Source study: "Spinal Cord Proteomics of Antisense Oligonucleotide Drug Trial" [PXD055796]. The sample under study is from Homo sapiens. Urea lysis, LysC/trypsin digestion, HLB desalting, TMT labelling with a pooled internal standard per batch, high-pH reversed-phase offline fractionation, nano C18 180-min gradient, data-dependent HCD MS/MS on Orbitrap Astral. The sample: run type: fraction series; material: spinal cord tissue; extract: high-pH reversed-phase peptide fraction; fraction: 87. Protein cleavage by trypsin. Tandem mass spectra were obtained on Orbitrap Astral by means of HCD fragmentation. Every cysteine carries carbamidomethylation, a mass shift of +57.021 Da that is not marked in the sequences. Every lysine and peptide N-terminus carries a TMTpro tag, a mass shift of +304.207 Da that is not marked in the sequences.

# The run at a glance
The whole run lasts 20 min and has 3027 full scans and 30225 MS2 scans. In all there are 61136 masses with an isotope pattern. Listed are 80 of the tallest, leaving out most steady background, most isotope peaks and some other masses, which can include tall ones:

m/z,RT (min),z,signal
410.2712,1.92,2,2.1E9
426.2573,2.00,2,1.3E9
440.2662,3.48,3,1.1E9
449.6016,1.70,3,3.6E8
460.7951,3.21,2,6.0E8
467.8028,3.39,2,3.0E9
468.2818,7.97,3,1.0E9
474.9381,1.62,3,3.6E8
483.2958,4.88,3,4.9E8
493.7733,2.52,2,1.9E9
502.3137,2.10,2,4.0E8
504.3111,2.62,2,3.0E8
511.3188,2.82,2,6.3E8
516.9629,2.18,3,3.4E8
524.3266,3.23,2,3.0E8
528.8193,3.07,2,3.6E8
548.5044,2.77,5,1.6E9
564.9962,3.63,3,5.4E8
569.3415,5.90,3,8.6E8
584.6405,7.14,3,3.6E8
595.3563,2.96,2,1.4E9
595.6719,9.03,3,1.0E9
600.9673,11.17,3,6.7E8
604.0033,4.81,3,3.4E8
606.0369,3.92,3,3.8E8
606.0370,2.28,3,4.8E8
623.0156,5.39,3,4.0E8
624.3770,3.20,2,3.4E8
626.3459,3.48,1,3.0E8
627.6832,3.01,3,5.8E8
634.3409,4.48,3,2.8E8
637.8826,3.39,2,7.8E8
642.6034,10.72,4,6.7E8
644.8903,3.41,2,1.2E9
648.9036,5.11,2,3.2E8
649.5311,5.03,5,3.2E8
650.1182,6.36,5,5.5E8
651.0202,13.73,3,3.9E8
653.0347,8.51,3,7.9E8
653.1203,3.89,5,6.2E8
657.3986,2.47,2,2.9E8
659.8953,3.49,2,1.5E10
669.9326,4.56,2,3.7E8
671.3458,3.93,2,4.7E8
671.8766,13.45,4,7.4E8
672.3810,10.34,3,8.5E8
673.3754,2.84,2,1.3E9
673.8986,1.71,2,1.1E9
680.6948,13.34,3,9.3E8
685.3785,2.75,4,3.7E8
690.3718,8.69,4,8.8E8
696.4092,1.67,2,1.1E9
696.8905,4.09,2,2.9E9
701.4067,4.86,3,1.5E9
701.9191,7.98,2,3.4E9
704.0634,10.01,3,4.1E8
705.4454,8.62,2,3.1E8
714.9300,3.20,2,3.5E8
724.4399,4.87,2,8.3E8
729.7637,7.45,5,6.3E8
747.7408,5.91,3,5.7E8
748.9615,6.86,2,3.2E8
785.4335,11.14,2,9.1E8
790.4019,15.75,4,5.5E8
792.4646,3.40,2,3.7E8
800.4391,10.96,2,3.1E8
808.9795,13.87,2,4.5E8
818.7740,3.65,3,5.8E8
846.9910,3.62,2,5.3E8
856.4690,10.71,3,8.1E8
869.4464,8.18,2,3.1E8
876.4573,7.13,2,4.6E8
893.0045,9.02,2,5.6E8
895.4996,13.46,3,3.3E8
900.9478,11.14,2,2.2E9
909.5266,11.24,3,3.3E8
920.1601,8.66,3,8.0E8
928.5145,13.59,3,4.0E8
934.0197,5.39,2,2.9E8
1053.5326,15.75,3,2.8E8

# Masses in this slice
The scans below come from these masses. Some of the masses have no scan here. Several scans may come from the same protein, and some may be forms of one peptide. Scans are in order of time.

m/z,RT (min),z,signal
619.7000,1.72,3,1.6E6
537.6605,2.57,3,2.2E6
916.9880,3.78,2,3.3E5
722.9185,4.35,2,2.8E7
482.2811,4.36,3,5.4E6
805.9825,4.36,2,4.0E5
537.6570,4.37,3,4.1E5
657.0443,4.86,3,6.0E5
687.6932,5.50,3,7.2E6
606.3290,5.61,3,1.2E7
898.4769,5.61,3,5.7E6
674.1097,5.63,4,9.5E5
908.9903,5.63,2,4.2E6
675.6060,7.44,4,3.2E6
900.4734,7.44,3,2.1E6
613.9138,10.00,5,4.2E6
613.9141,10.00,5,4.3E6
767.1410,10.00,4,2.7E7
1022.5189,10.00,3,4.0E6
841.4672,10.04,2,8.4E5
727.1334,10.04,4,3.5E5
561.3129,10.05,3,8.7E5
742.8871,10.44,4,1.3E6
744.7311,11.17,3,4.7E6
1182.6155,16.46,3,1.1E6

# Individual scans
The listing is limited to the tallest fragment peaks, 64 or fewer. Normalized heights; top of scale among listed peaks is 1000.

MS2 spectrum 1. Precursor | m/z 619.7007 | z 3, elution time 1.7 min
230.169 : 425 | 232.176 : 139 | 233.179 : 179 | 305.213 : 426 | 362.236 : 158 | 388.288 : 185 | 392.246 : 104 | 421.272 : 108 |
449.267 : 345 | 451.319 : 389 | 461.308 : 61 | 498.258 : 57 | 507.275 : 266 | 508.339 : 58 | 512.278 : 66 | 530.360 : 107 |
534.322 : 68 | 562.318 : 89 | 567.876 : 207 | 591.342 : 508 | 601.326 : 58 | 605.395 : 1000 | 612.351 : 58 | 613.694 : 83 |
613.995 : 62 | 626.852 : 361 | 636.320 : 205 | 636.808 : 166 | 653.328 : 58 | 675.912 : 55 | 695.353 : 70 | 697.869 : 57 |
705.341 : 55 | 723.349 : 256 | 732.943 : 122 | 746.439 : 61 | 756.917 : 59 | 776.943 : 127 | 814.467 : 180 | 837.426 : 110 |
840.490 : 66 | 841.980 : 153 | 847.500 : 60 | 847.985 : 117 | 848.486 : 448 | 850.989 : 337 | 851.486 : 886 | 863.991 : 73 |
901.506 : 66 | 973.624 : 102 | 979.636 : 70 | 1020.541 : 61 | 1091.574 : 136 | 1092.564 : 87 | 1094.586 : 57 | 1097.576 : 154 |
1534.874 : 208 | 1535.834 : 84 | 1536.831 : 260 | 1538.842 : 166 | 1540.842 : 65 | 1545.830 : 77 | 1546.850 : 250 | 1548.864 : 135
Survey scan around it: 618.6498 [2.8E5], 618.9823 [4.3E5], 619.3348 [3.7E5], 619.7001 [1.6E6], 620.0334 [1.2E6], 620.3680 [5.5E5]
Putative peptide: SDESPKPGK
Reliability: almost certain, 99%
Source protein: Anillin (ANLN, Q9NQW6)
Ion assignments: whole tag (305.213) | b1 (392.246) | y1 (451.319) | b2 (507.275) | y2 (508.339) | y5++ (567.876) | y3 (605.395) | precursor-H2O+++ (613.694) | b6++ (626.852) | b3 (636.320) | y7++ (675.912) | a4 (695.353) | b4-H2O (705.341) | b4 (723.349) | int(ESPK) (746.439)

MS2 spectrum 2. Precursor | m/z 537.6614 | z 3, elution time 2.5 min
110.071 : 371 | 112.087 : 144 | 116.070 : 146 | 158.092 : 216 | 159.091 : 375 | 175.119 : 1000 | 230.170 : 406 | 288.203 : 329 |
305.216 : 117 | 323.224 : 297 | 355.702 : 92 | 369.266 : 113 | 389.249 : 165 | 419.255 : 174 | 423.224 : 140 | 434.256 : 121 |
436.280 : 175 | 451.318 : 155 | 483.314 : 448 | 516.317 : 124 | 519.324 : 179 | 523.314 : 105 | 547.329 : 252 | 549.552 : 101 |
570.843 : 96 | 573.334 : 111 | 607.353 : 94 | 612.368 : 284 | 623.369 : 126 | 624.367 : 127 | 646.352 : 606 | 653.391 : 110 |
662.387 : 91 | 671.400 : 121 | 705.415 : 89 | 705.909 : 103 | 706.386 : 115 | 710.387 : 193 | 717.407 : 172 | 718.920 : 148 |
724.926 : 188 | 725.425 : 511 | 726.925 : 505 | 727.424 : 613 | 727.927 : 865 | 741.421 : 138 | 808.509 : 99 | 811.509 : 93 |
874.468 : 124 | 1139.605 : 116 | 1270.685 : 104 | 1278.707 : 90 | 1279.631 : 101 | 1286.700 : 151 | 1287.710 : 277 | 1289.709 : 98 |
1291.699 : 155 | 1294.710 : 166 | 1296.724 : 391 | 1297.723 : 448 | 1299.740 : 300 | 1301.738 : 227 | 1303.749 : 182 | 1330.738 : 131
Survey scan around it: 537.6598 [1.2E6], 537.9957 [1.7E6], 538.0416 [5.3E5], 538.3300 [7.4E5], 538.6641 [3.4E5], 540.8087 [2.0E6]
Putative peptide: KLDQETLR
Reliability: highly likely, 95%
Source protein: Ras-related protein Rab-32 (RAB32, Q13637)
Ion assignments: imm(R-NH3) (112.087) | y1-NH3 (158.092) | y1 (175.119) | y2 (288.203) | whole tag (305.216) | b1++ (369.266) | y3 (389.249) | b3++ (483.314) | y5 (646.352) | b6-H2O++ (653.391) | b6++ (662.387) | b7++ (718.920) | y7 (874.468)

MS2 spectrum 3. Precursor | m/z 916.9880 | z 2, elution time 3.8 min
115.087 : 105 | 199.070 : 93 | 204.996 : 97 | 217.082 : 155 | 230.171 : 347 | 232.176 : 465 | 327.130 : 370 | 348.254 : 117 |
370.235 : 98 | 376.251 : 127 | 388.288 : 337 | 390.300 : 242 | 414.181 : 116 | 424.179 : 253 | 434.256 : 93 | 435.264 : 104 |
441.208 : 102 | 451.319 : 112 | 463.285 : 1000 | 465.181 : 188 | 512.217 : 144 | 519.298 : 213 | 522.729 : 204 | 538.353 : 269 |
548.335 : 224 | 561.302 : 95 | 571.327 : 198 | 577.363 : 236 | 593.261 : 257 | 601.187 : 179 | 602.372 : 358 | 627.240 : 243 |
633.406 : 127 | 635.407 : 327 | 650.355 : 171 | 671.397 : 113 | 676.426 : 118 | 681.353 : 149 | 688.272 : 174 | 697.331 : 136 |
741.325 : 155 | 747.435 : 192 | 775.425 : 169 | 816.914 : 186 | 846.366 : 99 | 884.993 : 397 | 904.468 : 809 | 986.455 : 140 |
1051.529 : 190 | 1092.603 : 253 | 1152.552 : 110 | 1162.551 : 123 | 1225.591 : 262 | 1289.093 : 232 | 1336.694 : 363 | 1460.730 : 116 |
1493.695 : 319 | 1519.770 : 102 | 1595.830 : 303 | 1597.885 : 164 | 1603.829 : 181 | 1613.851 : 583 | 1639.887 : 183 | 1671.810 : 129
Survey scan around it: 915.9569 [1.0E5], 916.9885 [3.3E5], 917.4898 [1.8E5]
Putative peptide: ASPQSEFM[+15.9949]PSK
Reliability: almost certain, 99%
Source protein: Anillin (ANLN, Q9NQW6)
Ion assignments: a1 (348.254) | b1 (376.251) | y1 (451.319) | b2 (463.285) | y2 (538.353) | y3 (635.407) | a5 (747.435) | b5 (775.425) | precursor-CH4SO++ (884.993) | b6 (904.468) | b7 (1051.529)

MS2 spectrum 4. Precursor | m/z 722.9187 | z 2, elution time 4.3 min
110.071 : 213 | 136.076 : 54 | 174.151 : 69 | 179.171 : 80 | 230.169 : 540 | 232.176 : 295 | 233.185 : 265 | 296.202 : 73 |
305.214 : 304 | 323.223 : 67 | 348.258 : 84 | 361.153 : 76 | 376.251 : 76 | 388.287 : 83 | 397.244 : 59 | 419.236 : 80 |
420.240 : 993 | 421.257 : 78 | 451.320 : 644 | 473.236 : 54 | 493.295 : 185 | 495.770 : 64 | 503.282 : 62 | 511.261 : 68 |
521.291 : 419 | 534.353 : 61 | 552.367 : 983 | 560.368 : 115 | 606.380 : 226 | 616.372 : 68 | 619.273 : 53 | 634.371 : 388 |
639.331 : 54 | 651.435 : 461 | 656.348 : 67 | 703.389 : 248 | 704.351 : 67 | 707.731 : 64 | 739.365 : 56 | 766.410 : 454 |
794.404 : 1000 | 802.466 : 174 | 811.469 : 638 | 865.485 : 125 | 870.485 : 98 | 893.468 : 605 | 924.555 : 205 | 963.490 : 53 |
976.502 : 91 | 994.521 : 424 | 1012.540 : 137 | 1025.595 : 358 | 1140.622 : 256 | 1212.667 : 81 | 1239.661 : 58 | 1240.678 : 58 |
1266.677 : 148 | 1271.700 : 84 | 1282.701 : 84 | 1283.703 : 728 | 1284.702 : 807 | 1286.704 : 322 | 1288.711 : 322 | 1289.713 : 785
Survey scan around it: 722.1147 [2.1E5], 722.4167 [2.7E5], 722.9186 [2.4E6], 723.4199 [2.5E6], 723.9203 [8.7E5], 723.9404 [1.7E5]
Putative peptide: DTLCVTK
Reliability: almost certain, 99%
Source protein: Anillin (ANLN, Q9NQW6)
Ion assignments: whole tag (305.214) | int(CVT) (361.153) | b1 (420.240) | y1 (451.320) | a2 (493.295) | b2-H2O (503.282) | b2 (521.291) | y2-H2O (534.353) | y2 (552.367) | a3 (606.380) | b3 (634.371) | y3 (651.435) | a4 (766.410) | b4 (794.404) | y4 (811.469) | b5 (893.468) | y5 (924.555) | b6-H2O (976.502) | b6 (994.521) | y6 (1025.595)

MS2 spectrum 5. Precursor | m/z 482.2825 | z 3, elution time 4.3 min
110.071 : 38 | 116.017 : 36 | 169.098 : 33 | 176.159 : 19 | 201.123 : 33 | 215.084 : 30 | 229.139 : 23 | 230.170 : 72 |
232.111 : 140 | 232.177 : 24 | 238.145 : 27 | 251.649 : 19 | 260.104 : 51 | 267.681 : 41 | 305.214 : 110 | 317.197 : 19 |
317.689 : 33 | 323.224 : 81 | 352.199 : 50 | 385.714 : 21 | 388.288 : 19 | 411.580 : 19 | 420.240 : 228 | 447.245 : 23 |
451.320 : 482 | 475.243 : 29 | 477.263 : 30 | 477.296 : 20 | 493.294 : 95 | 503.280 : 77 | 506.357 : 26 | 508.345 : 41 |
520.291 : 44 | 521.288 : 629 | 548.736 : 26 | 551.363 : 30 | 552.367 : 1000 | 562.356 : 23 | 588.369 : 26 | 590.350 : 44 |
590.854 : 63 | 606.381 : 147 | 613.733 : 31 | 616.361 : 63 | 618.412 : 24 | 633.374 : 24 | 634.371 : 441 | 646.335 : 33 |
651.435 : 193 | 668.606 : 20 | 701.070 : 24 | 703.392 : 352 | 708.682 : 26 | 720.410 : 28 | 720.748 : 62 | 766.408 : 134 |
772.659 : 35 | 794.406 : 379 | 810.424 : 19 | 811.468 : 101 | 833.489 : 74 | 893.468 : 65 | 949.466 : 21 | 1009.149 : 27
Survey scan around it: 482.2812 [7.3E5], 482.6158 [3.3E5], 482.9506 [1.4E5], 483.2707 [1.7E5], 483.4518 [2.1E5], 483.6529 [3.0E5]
The same neutral mass as scan 4, in a different charge state and at about the same time. The peaks in common include scan 4's b2, b3, b4, b5, y1, y2, y3 and y4.
Putative peptide: DTLCVTK
Reliability: almost certain, 99%
Source protein: Anillin (ANLN, Q9NQW6)
Ion assignments: int(VT) (201.123) | int(CV-CO) (232.111) | int(CV) (260.104) | y2-H2O++ (267.681) | whole tag (305.214) | b1 (420.240) | y1 (451.320) | a2 (493.294) | b2-H2O (503.280) | b2 (521.288) | y2 (552.367) | a3 (606.381) | b3-H2O (616.361) | b3 (634.371) | y3 (651.435) | a4 (766.408) | b4 (794.406) | y4 (811.468) | b5 (893.468)

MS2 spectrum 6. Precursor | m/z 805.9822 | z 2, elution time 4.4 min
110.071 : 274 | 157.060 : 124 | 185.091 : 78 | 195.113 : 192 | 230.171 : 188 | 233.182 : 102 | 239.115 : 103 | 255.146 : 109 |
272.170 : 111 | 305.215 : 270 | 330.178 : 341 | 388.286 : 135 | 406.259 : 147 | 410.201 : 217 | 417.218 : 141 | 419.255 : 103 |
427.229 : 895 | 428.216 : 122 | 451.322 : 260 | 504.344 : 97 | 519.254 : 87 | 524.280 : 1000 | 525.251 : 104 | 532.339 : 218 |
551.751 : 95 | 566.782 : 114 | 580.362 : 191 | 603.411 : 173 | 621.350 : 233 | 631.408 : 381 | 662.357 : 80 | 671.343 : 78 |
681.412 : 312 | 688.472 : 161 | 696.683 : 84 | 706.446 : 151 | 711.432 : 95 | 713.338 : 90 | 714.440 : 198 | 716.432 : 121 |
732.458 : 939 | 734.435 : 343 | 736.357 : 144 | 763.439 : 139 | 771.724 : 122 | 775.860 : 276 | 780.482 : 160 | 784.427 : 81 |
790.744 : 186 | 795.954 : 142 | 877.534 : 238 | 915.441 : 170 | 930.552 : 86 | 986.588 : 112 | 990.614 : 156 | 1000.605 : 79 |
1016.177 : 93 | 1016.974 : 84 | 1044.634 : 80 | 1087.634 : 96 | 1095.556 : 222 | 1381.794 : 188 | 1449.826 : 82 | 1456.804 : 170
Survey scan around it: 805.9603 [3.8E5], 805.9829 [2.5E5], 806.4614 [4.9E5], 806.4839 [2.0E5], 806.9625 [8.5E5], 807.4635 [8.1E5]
Putative peptide: TQSLPVTEK
Reliability: almost certain, 99%
Source protein: Anillin (ANLN, Q9NQW6)
Ion assignments: whole tag (305.215) | b1 (406.259) | y1 (451.322) | y2 (580.362) | b3 (621.350) | y3 (681.412) | a4 (706.446) | b4-H2O (716.432) | b4 (734.435) | y4-NH3 (763.439) | y4 (780.482) | y5 (877.534) | b6 (930.552) | y6 (990.614)

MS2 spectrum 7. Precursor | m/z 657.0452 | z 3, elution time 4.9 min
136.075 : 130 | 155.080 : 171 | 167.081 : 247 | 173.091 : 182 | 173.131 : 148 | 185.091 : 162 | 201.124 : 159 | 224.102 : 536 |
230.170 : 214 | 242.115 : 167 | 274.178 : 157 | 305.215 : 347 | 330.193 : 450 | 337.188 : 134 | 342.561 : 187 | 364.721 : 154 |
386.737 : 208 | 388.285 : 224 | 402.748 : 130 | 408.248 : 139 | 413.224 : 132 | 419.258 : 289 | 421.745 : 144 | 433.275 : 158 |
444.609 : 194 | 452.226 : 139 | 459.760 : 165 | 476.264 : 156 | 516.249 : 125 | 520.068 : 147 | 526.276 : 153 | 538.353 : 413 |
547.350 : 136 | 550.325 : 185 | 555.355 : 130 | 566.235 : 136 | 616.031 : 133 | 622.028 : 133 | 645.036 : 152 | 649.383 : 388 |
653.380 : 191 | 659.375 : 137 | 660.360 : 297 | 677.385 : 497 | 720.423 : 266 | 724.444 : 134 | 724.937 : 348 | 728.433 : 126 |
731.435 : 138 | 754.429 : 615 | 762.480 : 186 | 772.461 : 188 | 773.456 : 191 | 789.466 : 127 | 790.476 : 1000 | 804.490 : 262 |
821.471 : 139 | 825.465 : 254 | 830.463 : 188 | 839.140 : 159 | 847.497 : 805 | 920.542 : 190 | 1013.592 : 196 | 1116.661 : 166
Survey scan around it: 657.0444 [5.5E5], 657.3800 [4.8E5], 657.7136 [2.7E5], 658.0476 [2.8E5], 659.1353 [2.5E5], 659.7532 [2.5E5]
Putative peptide: QR[+0.9840]SLGPSLATDKS
Reliability: highly likely, 90%
Source protein: Thioredoxin-related transmembrane protein 1 (TMX1, Q9H3N1)
Ion assignments: int(GP) (155.080) | int(PS-H2O) (167.081) | int(AT) (173.091) | int(SL-CO) (173.131) | int(PS) (185.091) | int(SL) (201.124) | int(GPS-H2O) (224.102) | int(GPS) (242.115) | whole tag (305.215) | b3-H2O++ (330.193) | b4-H2O++ (386.737) | b1 (433.275) | y2 (538.353) | int(TDK) (649.383) | y3 (653.380) | b3-H2O (659.375) | b3-NH3 (660.360) | b3 (677.385) | int(ATDK) (720.423) | y4 (754.429) | a4 (762.480) | b4-H2O (772.461) | b4-NH3 (773.456) | b4 (790.476) | y5 (825.465) | b5-NH3 (830.463) | b5 (847.497) | y6-H2O (920.542)

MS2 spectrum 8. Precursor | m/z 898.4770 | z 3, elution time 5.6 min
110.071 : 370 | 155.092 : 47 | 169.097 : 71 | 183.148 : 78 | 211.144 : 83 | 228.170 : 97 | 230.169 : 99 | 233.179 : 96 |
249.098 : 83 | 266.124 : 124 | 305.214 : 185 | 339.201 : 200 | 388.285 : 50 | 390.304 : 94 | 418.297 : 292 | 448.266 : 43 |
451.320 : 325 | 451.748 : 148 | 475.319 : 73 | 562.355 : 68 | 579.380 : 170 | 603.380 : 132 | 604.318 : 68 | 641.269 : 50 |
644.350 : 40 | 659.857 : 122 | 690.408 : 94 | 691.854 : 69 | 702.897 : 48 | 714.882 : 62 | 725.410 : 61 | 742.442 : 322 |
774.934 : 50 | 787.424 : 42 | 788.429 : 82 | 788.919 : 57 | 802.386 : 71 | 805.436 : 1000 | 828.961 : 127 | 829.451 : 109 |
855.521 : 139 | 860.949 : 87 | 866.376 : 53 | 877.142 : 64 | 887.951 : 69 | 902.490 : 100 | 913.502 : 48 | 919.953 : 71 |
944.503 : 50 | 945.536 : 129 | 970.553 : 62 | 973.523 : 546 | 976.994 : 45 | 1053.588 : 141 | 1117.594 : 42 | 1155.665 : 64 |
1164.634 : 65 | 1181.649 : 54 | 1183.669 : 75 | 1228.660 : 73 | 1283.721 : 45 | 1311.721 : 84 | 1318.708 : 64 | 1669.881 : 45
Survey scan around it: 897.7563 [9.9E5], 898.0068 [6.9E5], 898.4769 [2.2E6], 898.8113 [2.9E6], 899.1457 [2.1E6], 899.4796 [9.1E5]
Putative peptide: LGQSDPAPLQHQM[+15.9949]DIYQK
Reliability: almost certain, 99%
Source protein: Transketolase (TKT, P29401)
Ion assignments: imm(H) (110.071) | int(PA) (169.097) | int(PL-CO) (183.148) | int(PL) (211.144) | int(QH) (266.124) | whole tag (305.214) | int(PLQ) (339.201) | a1 (390.304) | b1 (418.297) | y1 (451.320) | b2 (475.319) | y2-NH3 (562.355) | y2 (579.380) | b3 (603.380) | int(PLQHQ) (604.318) | int(PAPLQH) (644.350) | y8-CH4SO++ (659.857) | b4 (690.408) | y8++ (691.854) | y3-NH3 (725.410) | y3 (742.442) | b5-H2O (787.424) | b12++ (788.919) | b5 (805.436) | y4 (855.521) | y11++ (860.949) | precursor-CH4SO+++ (877.142) | y12-NH3++ (887.951) | b6 (902.490) | b14++ (919.953) | a7 (945.536) | y5 (970.553) | b7 (973.523) | y6-CH4SO (1053.588) | y6 (1117.594) | a9 (1155.665) | y7-CH4SO (1181.649) | b9 (1183.669) | a10 (1283.721) | b10 (1311.721) | y8-CH4SO (1318.708)

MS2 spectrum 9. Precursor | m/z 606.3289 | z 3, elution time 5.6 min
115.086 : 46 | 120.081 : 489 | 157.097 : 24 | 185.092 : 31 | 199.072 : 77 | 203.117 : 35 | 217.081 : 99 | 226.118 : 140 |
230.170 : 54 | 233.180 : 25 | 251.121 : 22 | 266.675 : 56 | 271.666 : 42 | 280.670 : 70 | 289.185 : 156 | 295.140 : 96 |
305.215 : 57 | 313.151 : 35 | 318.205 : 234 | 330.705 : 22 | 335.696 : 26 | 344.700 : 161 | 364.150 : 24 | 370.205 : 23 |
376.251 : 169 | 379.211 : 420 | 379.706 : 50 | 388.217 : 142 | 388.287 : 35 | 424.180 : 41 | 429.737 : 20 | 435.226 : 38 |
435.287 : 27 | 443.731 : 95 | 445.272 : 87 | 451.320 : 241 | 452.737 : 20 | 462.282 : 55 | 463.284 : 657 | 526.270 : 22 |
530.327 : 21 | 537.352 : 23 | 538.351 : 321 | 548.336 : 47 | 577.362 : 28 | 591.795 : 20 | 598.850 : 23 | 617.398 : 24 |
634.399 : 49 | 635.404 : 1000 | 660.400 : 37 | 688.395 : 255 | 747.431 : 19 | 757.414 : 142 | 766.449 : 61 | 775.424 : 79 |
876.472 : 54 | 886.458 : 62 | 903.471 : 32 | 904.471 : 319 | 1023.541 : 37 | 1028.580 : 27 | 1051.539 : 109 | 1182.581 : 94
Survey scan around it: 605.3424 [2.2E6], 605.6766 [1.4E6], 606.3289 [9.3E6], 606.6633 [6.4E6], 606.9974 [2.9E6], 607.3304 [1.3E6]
Against scan 3, this peptide measures about 16.00 Da lighter. The peaks in common include that scan's b1, b2, b5, b6, b7, y1, y2 and y3.
Putative peptide: ASPQSEFMPSK
Reliability: almost certain, 99%
Source protein: Anillin (ANLN, Q9NQW6)
Ion assignments: imm(F) (120.081) | int(SP-CO) (157.097) | int(SP) (185.092) | int(SE-H2O) (199.072) | int(SE) (217.081) | int(PQ) (226.118) | int(SPQ-H2O) (295.140) | whole tag (305.215) | int(SPQ) (313.151) | y3++ (318.205) | int(SEF) (364.150) | b1 (376.251) | a2 (435.287) | b2-H2O (445.272) | y1 (451.320) | b2 (463.284) | y2 (538.351) | y3-H2O (617.398) | y3 (635.404) | a4 (660.400) | b4 (688.395) | a5 (747.431) | b5-H2O (757.414) | y4 (766.449) | b5 (775.424) | a6 (876.472) | b6-H2O (886.458) | b6 (904.471) | a7 (1023.541) | b7 (1051.539) | b8 (1182.581)

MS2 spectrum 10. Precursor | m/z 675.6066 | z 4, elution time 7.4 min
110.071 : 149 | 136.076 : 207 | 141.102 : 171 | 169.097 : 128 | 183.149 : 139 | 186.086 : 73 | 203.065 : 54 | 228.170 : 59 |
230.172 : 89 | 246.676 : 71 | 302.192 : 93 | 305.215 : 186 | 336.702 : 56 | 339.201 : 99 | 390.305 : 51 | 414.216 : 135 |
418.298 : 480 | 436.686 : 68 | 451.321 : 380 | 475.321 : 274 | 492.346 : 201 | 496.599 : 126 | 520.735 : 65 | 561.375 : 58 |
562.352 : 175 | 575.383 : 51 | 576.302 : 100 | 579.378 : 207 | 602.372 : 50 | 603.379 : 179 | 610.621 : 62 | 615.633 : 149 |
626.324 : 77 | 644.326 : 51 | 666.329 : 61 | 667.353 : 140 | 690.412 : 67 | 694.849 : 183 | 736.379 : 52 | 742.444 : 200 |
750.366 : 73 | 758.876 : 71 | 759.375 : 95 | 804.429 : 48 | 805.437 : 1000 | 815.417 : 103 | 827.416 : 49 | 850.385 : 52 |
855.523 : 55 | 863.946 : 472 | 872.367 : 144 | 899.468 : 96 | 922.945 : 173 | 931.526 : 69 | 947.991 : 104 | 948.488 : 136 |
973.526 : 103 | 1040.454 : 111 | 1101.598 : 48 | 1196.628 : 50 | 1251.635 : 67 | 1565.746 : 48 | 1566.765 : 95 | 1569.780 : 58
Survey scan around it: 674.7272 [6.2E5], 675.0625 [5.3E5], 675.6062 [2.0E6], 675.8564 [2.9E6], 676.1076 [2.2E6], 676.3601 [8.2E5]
Relative to scan 8, this peptide measures about 5.99 Da heavier. Recurring here: scan 8's b3, b4, b5, b7, y1, y2, y3 and y4. Moved by the same mass, divided by the ion's charge: that scan's b14++ to 922.945, y8++ to 694.849, y11++ to 863.946.
Putative peptide: LGQSDPAPLQHQMDIYQK and a sodium ion in place of a proton (+21.982 Da), position not fixed by the fragments
Reliability: highly likely, 90%
Source protein: Transketolase (TKT, P29401)
Ion assignments: imm(H) (110.071) | imm(Y) (136.076) | int(PA-CO) (141.102) | int(PA) (169.097) | int(GQ) (186.086) | int(SD) (203.065) | whole tag (305.215) | int(PLQ) (339.201) | a1 (390.305) | b1 (418.298) | y1 (451.321) | b2 (475.321) | y2-NH3 (562.352) | a3 (575.383) | y11+++ (576.302) | y2 (579.378) | b3 (603.379) | y7++ (626.324) | b4 (690.412) | y8++ (694.849) | y3 (742.444) | y9-NH3++ (750.366) | y9++ (758.876) | y9++ isotope (759.375) | b5 (805.437) | y10++ (815.417) | y4 (855.523) | y11++ (863.946) | y12++ (899.468) | b14++ (922.945) | y13++ (947.991) | y13++ isotope (948.488) | b7 (973.526) | y7 (1251.635)

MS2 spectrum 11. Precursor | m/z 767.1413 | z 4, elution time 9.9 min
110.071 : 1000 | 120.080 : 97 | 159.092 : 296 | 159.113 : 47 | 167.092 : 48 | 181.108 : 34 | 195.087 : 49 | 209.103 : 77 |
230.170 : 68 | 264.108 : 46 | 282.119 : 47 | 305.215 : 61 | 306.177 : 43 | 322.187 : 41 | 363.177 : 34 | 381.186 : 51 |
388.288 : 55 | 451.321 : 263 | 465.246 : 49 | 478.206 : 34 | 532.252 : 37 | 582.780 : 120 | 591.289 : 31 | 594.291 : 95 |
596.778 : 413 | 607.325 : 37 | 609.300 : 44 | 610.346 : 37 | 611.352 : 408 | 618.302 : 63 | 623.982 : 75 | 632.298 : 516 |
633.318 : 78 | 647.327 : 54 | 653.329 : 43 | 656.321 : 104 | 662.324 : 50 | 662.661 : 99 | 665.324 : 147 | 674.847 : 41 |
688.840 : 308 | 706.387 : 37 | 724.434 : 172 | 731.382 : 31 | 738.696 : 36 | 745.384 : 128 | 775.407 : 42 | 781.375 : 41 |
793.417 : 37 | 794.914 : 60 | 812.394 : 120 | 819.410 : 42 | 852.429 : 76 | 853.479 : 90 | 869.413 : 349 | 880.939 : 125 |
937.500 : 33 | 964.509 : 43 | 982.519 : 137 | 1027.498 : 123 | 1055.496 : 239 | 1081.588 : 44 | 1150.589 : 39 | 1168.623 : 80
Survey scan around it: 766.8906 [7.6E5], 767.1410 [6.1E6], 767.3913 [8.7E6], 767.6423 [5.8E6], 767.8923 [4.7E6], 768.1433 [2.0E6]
Putative peptide: CEAFGWHAIIVDGHSVEELCK
Reliability: almost certain, 99%
Source protein: Transketolase (TKT, P29401)
Ion assignments: imm(H) (110.071) | imm(F) (120.080) | imm(W) (159.092) | int(GH-CO) (167.092) | int(HA-CO) (181.108) | int(GH) (195.087) | int(HA) (209.103) | int(GHS-H2O) (264.108) | int(GHS) (282.119) | whole tag (305.215) | y2++ (306.177) | int(HAI) (322.187) | int(GHSV) (381.186) | y1 (451.321) | b1 (465.246) | b2 (594.291) | b7++ (596.778) | y2 (611.352) | b8++ (632.298) | b14+++ (633.318) | b15+++ (662.324) | b15+++ isotope (662.661) | b3 (665.324) | b9++ (688.840) | y3 (724.434) | b10++ (745.384) | b18+++ (781.375) | b11++ (794.914) | b4 (812.394) | b12++ (852.429) | y4 (853.479) | b5 (869.413) | b13++ (880.939) | y14++ (937.500) | y5-H2O (964.509) | y5 (982.519) | a6 (1027.498) | b6 (1055.496) | y6 (1081.588) | y7 (1168.623)

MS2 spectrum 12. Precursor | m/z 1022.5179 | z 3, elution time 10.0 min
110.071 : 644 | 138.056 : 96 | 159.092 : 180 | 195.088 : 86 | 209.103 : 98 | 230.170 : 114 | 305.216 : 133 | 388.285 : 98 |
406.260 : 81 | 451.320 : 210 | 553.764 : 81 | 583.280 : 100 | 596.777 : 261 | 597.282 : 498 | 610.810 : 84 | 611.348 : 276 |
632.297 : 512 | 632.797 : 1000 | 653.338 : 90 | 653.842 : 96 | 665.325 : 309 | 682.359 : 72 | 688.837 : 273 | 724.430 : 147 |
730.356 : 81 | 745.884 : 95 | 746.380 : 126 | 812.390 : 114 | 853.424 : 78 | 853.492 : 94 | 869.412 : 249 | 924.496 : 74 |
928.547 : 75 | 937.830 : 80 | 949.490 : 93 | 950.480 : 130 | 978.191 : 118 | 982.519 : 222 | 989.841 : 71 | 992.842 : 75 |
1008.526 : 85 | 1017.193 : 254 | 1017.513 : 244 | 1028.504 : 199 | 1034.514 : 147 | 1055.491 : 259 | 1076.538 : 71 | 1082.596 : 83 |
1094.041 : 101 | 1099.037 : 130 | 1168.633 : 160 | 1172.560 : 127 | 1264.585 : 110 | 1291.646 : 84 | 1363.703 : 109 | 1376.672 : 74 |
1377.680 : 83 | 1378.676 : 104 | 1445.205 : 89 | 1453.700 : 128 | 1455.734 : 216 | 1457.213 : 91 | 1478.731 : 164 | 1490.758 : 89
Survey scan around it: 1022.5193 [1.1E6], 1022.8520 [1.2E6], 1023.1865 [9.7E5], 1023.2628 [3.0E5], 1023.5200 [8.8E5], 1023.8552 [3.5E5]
Same neutral mass as scan 11, in a different charge state and at about the same time. Shared peaks include scan 11's b6, b7++, b8++, b9++, y1, y2, y3 and y5.
Putative peptide: CEAFGWHAIIVDGHSVEELCK
Reliability: almost certain, 99%
Source protein: Transketolase (TKT, P29401)
Ion assignments: imm(H) (110.071) | imm(W) (159.092) | whole tag (305.216) | y1 (451.320) | b7++ (596.777) | y2 (611.348) | b8++ (632.297) | y8++ (653.338) | y8++ isotope (653.842) | b3 (665.325) | b9++ (688.837) | y3 (724.430) | y10-H2O++ (730.356) | b4 (812.390) | b5 (869.412) | y5 (982.519) | b6 (1055.491) | b9 (1376.672) | b9 isotope (1377.680) | b9 2nd isotope (1378.676)

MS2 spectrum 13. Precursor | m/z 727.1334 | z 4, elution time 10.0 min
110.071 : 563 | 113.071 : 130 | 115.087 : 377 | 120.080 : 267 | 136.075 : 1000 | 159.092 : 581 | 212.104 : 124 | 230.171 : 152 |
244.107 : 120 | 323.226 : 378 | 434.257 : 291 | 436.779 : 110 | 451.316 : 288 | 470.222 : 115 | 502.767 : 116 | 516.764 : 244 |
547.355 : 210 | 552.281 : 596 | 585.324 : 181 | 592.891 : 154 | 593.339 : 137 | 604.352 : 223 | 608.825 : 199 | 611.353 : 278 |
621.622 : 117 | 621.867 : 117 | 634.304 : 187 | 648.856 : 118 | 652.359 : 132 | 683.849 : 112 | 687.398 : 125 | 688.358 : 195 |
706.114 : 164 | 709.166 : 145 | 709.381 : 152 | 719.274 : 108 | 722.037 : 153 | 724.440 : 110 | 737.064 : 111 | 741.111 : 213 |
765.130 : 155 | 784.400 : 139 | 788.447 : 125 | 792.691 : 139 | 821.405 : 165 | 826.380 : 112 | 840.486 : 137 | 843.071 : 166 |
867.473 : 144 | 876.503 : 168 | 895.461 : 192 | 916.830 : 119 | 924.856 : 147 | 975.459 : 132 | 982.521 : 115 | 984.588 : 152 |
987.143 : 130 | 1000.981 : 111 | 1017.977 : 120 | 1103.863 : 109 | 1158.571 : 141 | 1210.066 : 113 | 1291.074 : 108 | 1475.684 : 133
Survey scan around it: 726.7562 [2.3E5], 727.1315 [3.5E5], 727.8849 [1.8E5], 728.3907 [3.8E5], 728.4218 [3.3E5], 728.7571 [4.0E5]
Against scan 12, the neutral mass is about 160.03 Da lighter. Shared peaks include scan 12's y1, y2, y3 and y5. Moved by the same mass, divided by the ion's charge: scan 12's b4 to 652.359 (b3 here), b5 to 709.381 (b4 here), b6 to 895.461 (b5 here), b7++ to 516.764 (b6++ here), b8++ to 552.281 (b7++ here).
Putative peptide: EAFGWHAIIVDGHSVEELCK
Reliability: almost certain, 99%
Source protein: Transketolase (TKT, P29401)
Ion assignments: imm(H) (110.071) | imm(F) (120.080) | imm(W) (159.092) | b1 (434.257) | y1 (451.316) | b6++ (516.764) | b7++ (552.281) | y2-H2O (593.339) | b8++ (608.825) | y2 (611.353) | b3 (652.359) | b4 (709.381) | y3 (724.440) | b5 (895.461) | y5 (982.521)

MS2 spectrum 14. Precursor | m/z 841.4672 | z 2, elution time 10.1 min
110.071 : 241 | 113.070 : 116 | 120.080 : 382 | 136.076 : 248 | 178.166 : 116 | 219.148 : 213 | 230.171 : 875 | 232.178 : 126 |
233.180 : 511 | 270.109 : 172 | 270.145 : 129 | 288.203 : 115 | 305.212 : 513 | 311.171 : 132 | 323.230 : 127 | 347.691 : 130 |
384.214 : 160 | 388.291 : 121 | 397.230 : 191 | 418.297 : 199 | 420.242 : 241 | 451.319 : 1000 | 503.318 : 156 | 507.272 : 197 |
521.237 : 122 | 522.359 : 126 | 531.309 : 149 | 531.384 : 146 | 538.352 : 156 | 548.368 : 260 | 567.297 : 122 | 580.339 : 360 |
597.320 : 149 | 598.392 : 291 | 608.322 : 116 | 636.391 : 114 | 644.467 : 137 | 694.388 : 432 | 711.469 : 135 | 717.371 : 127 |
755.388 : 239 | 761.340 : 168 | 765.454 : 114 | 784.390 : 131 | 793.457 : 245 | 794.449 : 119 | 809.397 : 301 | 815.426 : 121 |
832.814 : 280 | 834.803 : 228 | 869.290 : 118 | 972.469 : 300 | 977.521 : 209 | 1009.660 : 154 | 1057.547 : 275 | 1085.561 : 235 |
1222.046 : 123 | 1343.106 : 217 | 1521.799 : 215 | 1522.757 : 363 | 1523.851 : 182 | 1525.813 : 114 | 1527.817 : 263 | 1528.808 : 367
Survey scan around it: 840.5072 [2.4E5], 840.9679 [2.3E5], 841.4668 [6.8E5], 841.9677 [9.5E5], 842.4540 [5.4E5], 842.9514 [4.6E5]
Putative peptide: N[+0.9840]STFSEIFK
Reliability: almost certain, 99%
Source protein: Transketolase (TKT, P29401)
Ion assignments: imm(F) (120.080) | whole tag (305.212) | b1 (420.242) | y1 (451.319) | b2 (507.272) | y2 (598.392) | b3 (608.322) | y3 (711.469) | b4 (755.388)

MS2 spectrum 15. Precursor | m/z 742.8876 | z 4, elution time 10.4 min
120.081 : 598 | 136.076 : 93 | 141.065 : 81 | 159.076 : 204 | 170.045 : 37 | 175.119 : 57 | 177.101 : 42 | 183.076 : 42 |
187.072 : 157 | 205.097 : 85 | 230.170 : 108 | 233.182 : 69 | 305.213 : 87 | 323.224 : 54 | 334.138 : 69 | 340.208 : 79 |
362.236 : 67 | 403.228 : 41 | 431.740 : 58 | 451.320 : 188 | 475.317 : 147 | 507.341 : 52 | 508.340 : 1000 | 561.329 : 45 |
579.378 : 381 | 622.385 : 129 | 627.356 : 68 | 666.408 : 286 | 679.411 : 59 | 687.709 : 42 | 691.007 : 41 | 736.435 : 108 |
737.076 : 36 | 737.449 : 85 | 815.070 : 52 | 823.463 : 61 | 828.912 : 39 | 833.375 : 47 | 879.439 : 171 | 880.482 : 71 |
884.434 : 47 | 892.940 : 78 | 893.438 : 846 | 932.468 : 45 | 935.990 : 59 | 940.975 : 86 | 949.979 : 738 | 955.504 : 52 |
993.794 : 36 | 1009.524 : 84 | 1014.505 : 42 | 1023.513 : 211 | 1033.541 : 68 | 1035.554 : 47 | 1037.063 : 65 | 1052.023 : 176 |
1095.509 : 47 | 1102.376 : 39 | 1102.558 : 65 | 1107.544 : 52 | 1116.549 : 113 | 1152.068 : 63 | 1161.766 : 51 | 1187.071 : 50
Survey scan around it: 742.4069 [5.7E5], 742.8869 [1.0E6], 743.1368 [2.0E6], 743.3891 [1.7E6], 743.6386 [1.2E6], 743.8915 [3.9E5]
Putative peptide: GLFGGSGQTFDREELFGEASAGK
Reliability: almost certain, 99%
Source protein: Syntaxin-binding protein 5-like (STXBP5L, Q9Y2K9)
Ion assignments: imm(F) (120.081) | int(AS-H2O) (141.065) | int(AS) (159.076) | int(FG-CO) (177.101) | int(GE) (187.072) | int(FG) (205.097) | whole tag (305.213) | int(FGE) (334.138) | b1 (362.236) | y1 (451.320) | b2 (475.317) | y2 (508.340) | y3 (579.378) | b3 (622.385) | y4 (666.408) | b4 (679.411) | b5 (736.435) | y5 (737.449) | b6 (823.463) | b13++ (828.912) | b7 (880.482) | b14-H2O++ (884.434) | b14++ (893.438) | b15-H2O++ (940.975) | b15++ (949.979) | b16-H2O++ (1014.505) | b16++ (1023.513) | b17++ (1052.023) | b18-H2O++ (1107.544) | b18++ (1116.549) | b19++ (1152.068) | b20-NH3++ (1187.071)

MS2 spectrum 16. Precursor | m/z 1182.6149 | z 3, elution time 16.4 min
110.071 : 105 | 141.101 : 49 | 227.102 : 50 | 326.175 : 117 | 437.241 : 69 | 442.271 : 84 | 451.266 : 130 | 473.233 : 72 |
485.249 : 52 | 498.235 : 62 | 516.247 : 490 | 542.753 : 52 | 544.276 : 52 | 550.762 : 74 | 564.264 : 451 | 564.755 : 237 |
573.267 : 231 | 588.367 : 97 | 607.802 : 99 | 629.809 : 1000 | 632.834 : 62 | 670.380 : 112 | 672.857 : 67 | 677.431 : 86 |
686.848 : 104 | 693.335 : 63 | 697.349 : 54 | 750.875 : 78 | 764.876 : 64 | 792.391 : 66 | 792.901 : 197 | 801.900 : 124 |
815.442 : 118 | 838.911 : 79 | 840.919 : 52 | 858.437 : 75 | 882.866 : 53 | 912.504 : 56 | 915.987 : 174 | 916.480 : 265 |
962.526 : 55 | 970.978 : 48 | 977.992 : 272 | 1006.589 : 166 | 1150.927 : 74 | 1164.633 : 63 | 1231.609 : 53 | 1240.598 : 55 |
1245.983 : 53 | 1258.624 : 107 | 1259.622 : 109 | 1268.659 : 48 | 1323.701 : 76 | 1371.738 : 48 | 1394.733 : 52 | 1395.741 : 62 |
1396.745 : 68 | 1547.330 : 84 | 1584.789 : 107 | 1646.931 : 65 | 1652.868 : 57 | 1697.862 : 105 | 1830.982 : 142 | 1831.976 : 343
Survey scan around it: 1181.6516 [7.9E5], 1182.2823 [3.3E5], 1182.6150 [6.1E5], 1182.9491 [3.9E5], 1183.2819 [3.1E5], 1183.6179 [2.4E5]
Putative peptide: HLDCNSNLLETIPPELAGMESLELLYLR via the M+1 peak
Reliability: highly likely, 90%
Source protein: Leucine-rich repeat-containing protein 40 (LRRC40, Q9H9A6)
Ion assignments: imm(H) (110.071) | int(PE) (227.102) | int(IPPE) (437.241) | b1 (442.271) | y3 (451.266) | b6++ (516.247) | b7-H2O++ (564.264) | b7-NH3++ (564.755) | b7++ (573.267) | b8++ (629.809) | b3 (670.380) | y5 (677.431) | b10++ (750.875) | b11-H2O++ (792.391) | y16++ (915.987) | y16++ isotope (916.480) | y8 (1006.589) | b8-H2O (1240.598) | b8 (1258.624) | b8 isotope (1259.622) | y11 (1323.701) | y12 (1394.733) | y12 isotope (1395.741) | y12 2nd isotope (1396.745) | b12-NH3 (1697.862) | y16 (1830.982) | y16 isotope (1831.976)

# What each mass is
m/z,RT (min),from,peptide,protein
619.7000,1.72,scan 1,SDESPKPGK,ANLN
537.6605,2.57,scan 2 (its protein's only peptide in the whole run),KLDQETLR,RAB32 (rests on one peptide)
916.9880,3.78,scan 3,ASPQSEFM[+15.9949]PSK,ANLN
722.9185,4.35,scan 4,DTLCVTK,ANLN
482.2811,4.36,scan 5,DTLCVTK,ANLN
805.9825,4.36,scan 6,TQSLPVTEK,ANLN
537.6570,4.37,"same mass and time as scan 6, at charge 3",TQSLPVTEK,ANLN
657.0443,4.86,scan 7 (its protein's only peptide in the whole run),QR[+0.9840]SLGPSLATDKS,TMX1 (rests on one peptide)
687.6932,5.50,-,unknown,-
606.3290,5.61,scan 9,ASPQSEFMPSK,ANLN
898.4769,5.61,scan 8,LGQSDPAPLQHQM[+15.9949]DIYQK,TKT
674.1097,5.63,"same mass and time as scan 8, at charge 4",LGQSDPAPLQHQM[+15.9949]DIYQK,TKT
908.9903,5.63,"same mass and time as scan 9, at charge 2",ASPQSEFMPSK,ANLN
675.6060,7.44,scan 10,"LGQSDPAPLQHQMDIYQK and a sodium ion in place of a proton (+21.982 Da), position not fixed by the fragments",TKT
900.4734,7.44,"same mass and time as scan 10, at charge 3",LGQSDPAPLQHQMDIYQK with a sodium ion in place of a proton (+21.982 Da); the site is not settled,TKT
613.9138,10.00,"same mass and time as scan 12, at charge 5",CEAFGWHAIIVDGHSVEELCK,TKT
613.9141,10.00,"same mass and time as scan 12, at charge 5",CEAFGWHAIIVDGHSVEELCK,TKT
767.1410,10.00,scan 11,CEAFGWHAIIVDGHSVEELCK,TKT
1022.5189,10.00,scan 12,CEAFGWHAIIVDGHSVEELCK,TKT
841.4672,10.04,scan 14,N[+0.9840]STFSEIFK,TKT
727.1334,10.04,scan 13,EAFGWHAIIVDGHSVEELCK,TKT
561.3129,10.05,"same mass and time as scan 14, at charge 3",N[+0.9840]STFSEIFK,TKT
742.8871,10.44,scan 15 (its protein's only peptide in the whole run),GLFGGSGQTFDREELFGEASAGK,STXBP5L (rests on one peptide)
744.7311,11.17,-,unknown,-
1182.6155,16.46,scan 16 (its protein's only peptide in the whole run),HLDCNSNLLETIPPELAGMESLELLYLR via the M+1 peak,LRRC40 (rests on one peptide)

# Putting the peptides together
- Scans 1, 3, 4, 5, 6 and 9: 4 peptides of Anillin (ANLN, Q9NQW6). These scans cover residues 483-491, 639-647, 791-801 and 1078-1084 of its 1124 residues.
- Scans 8, 10, 11, 12, 13 and 14: 4 peptides of Transketolase (TKT, P29401). These scans cover residues 187-204, 206-226 and 344-352 of its 623 residues.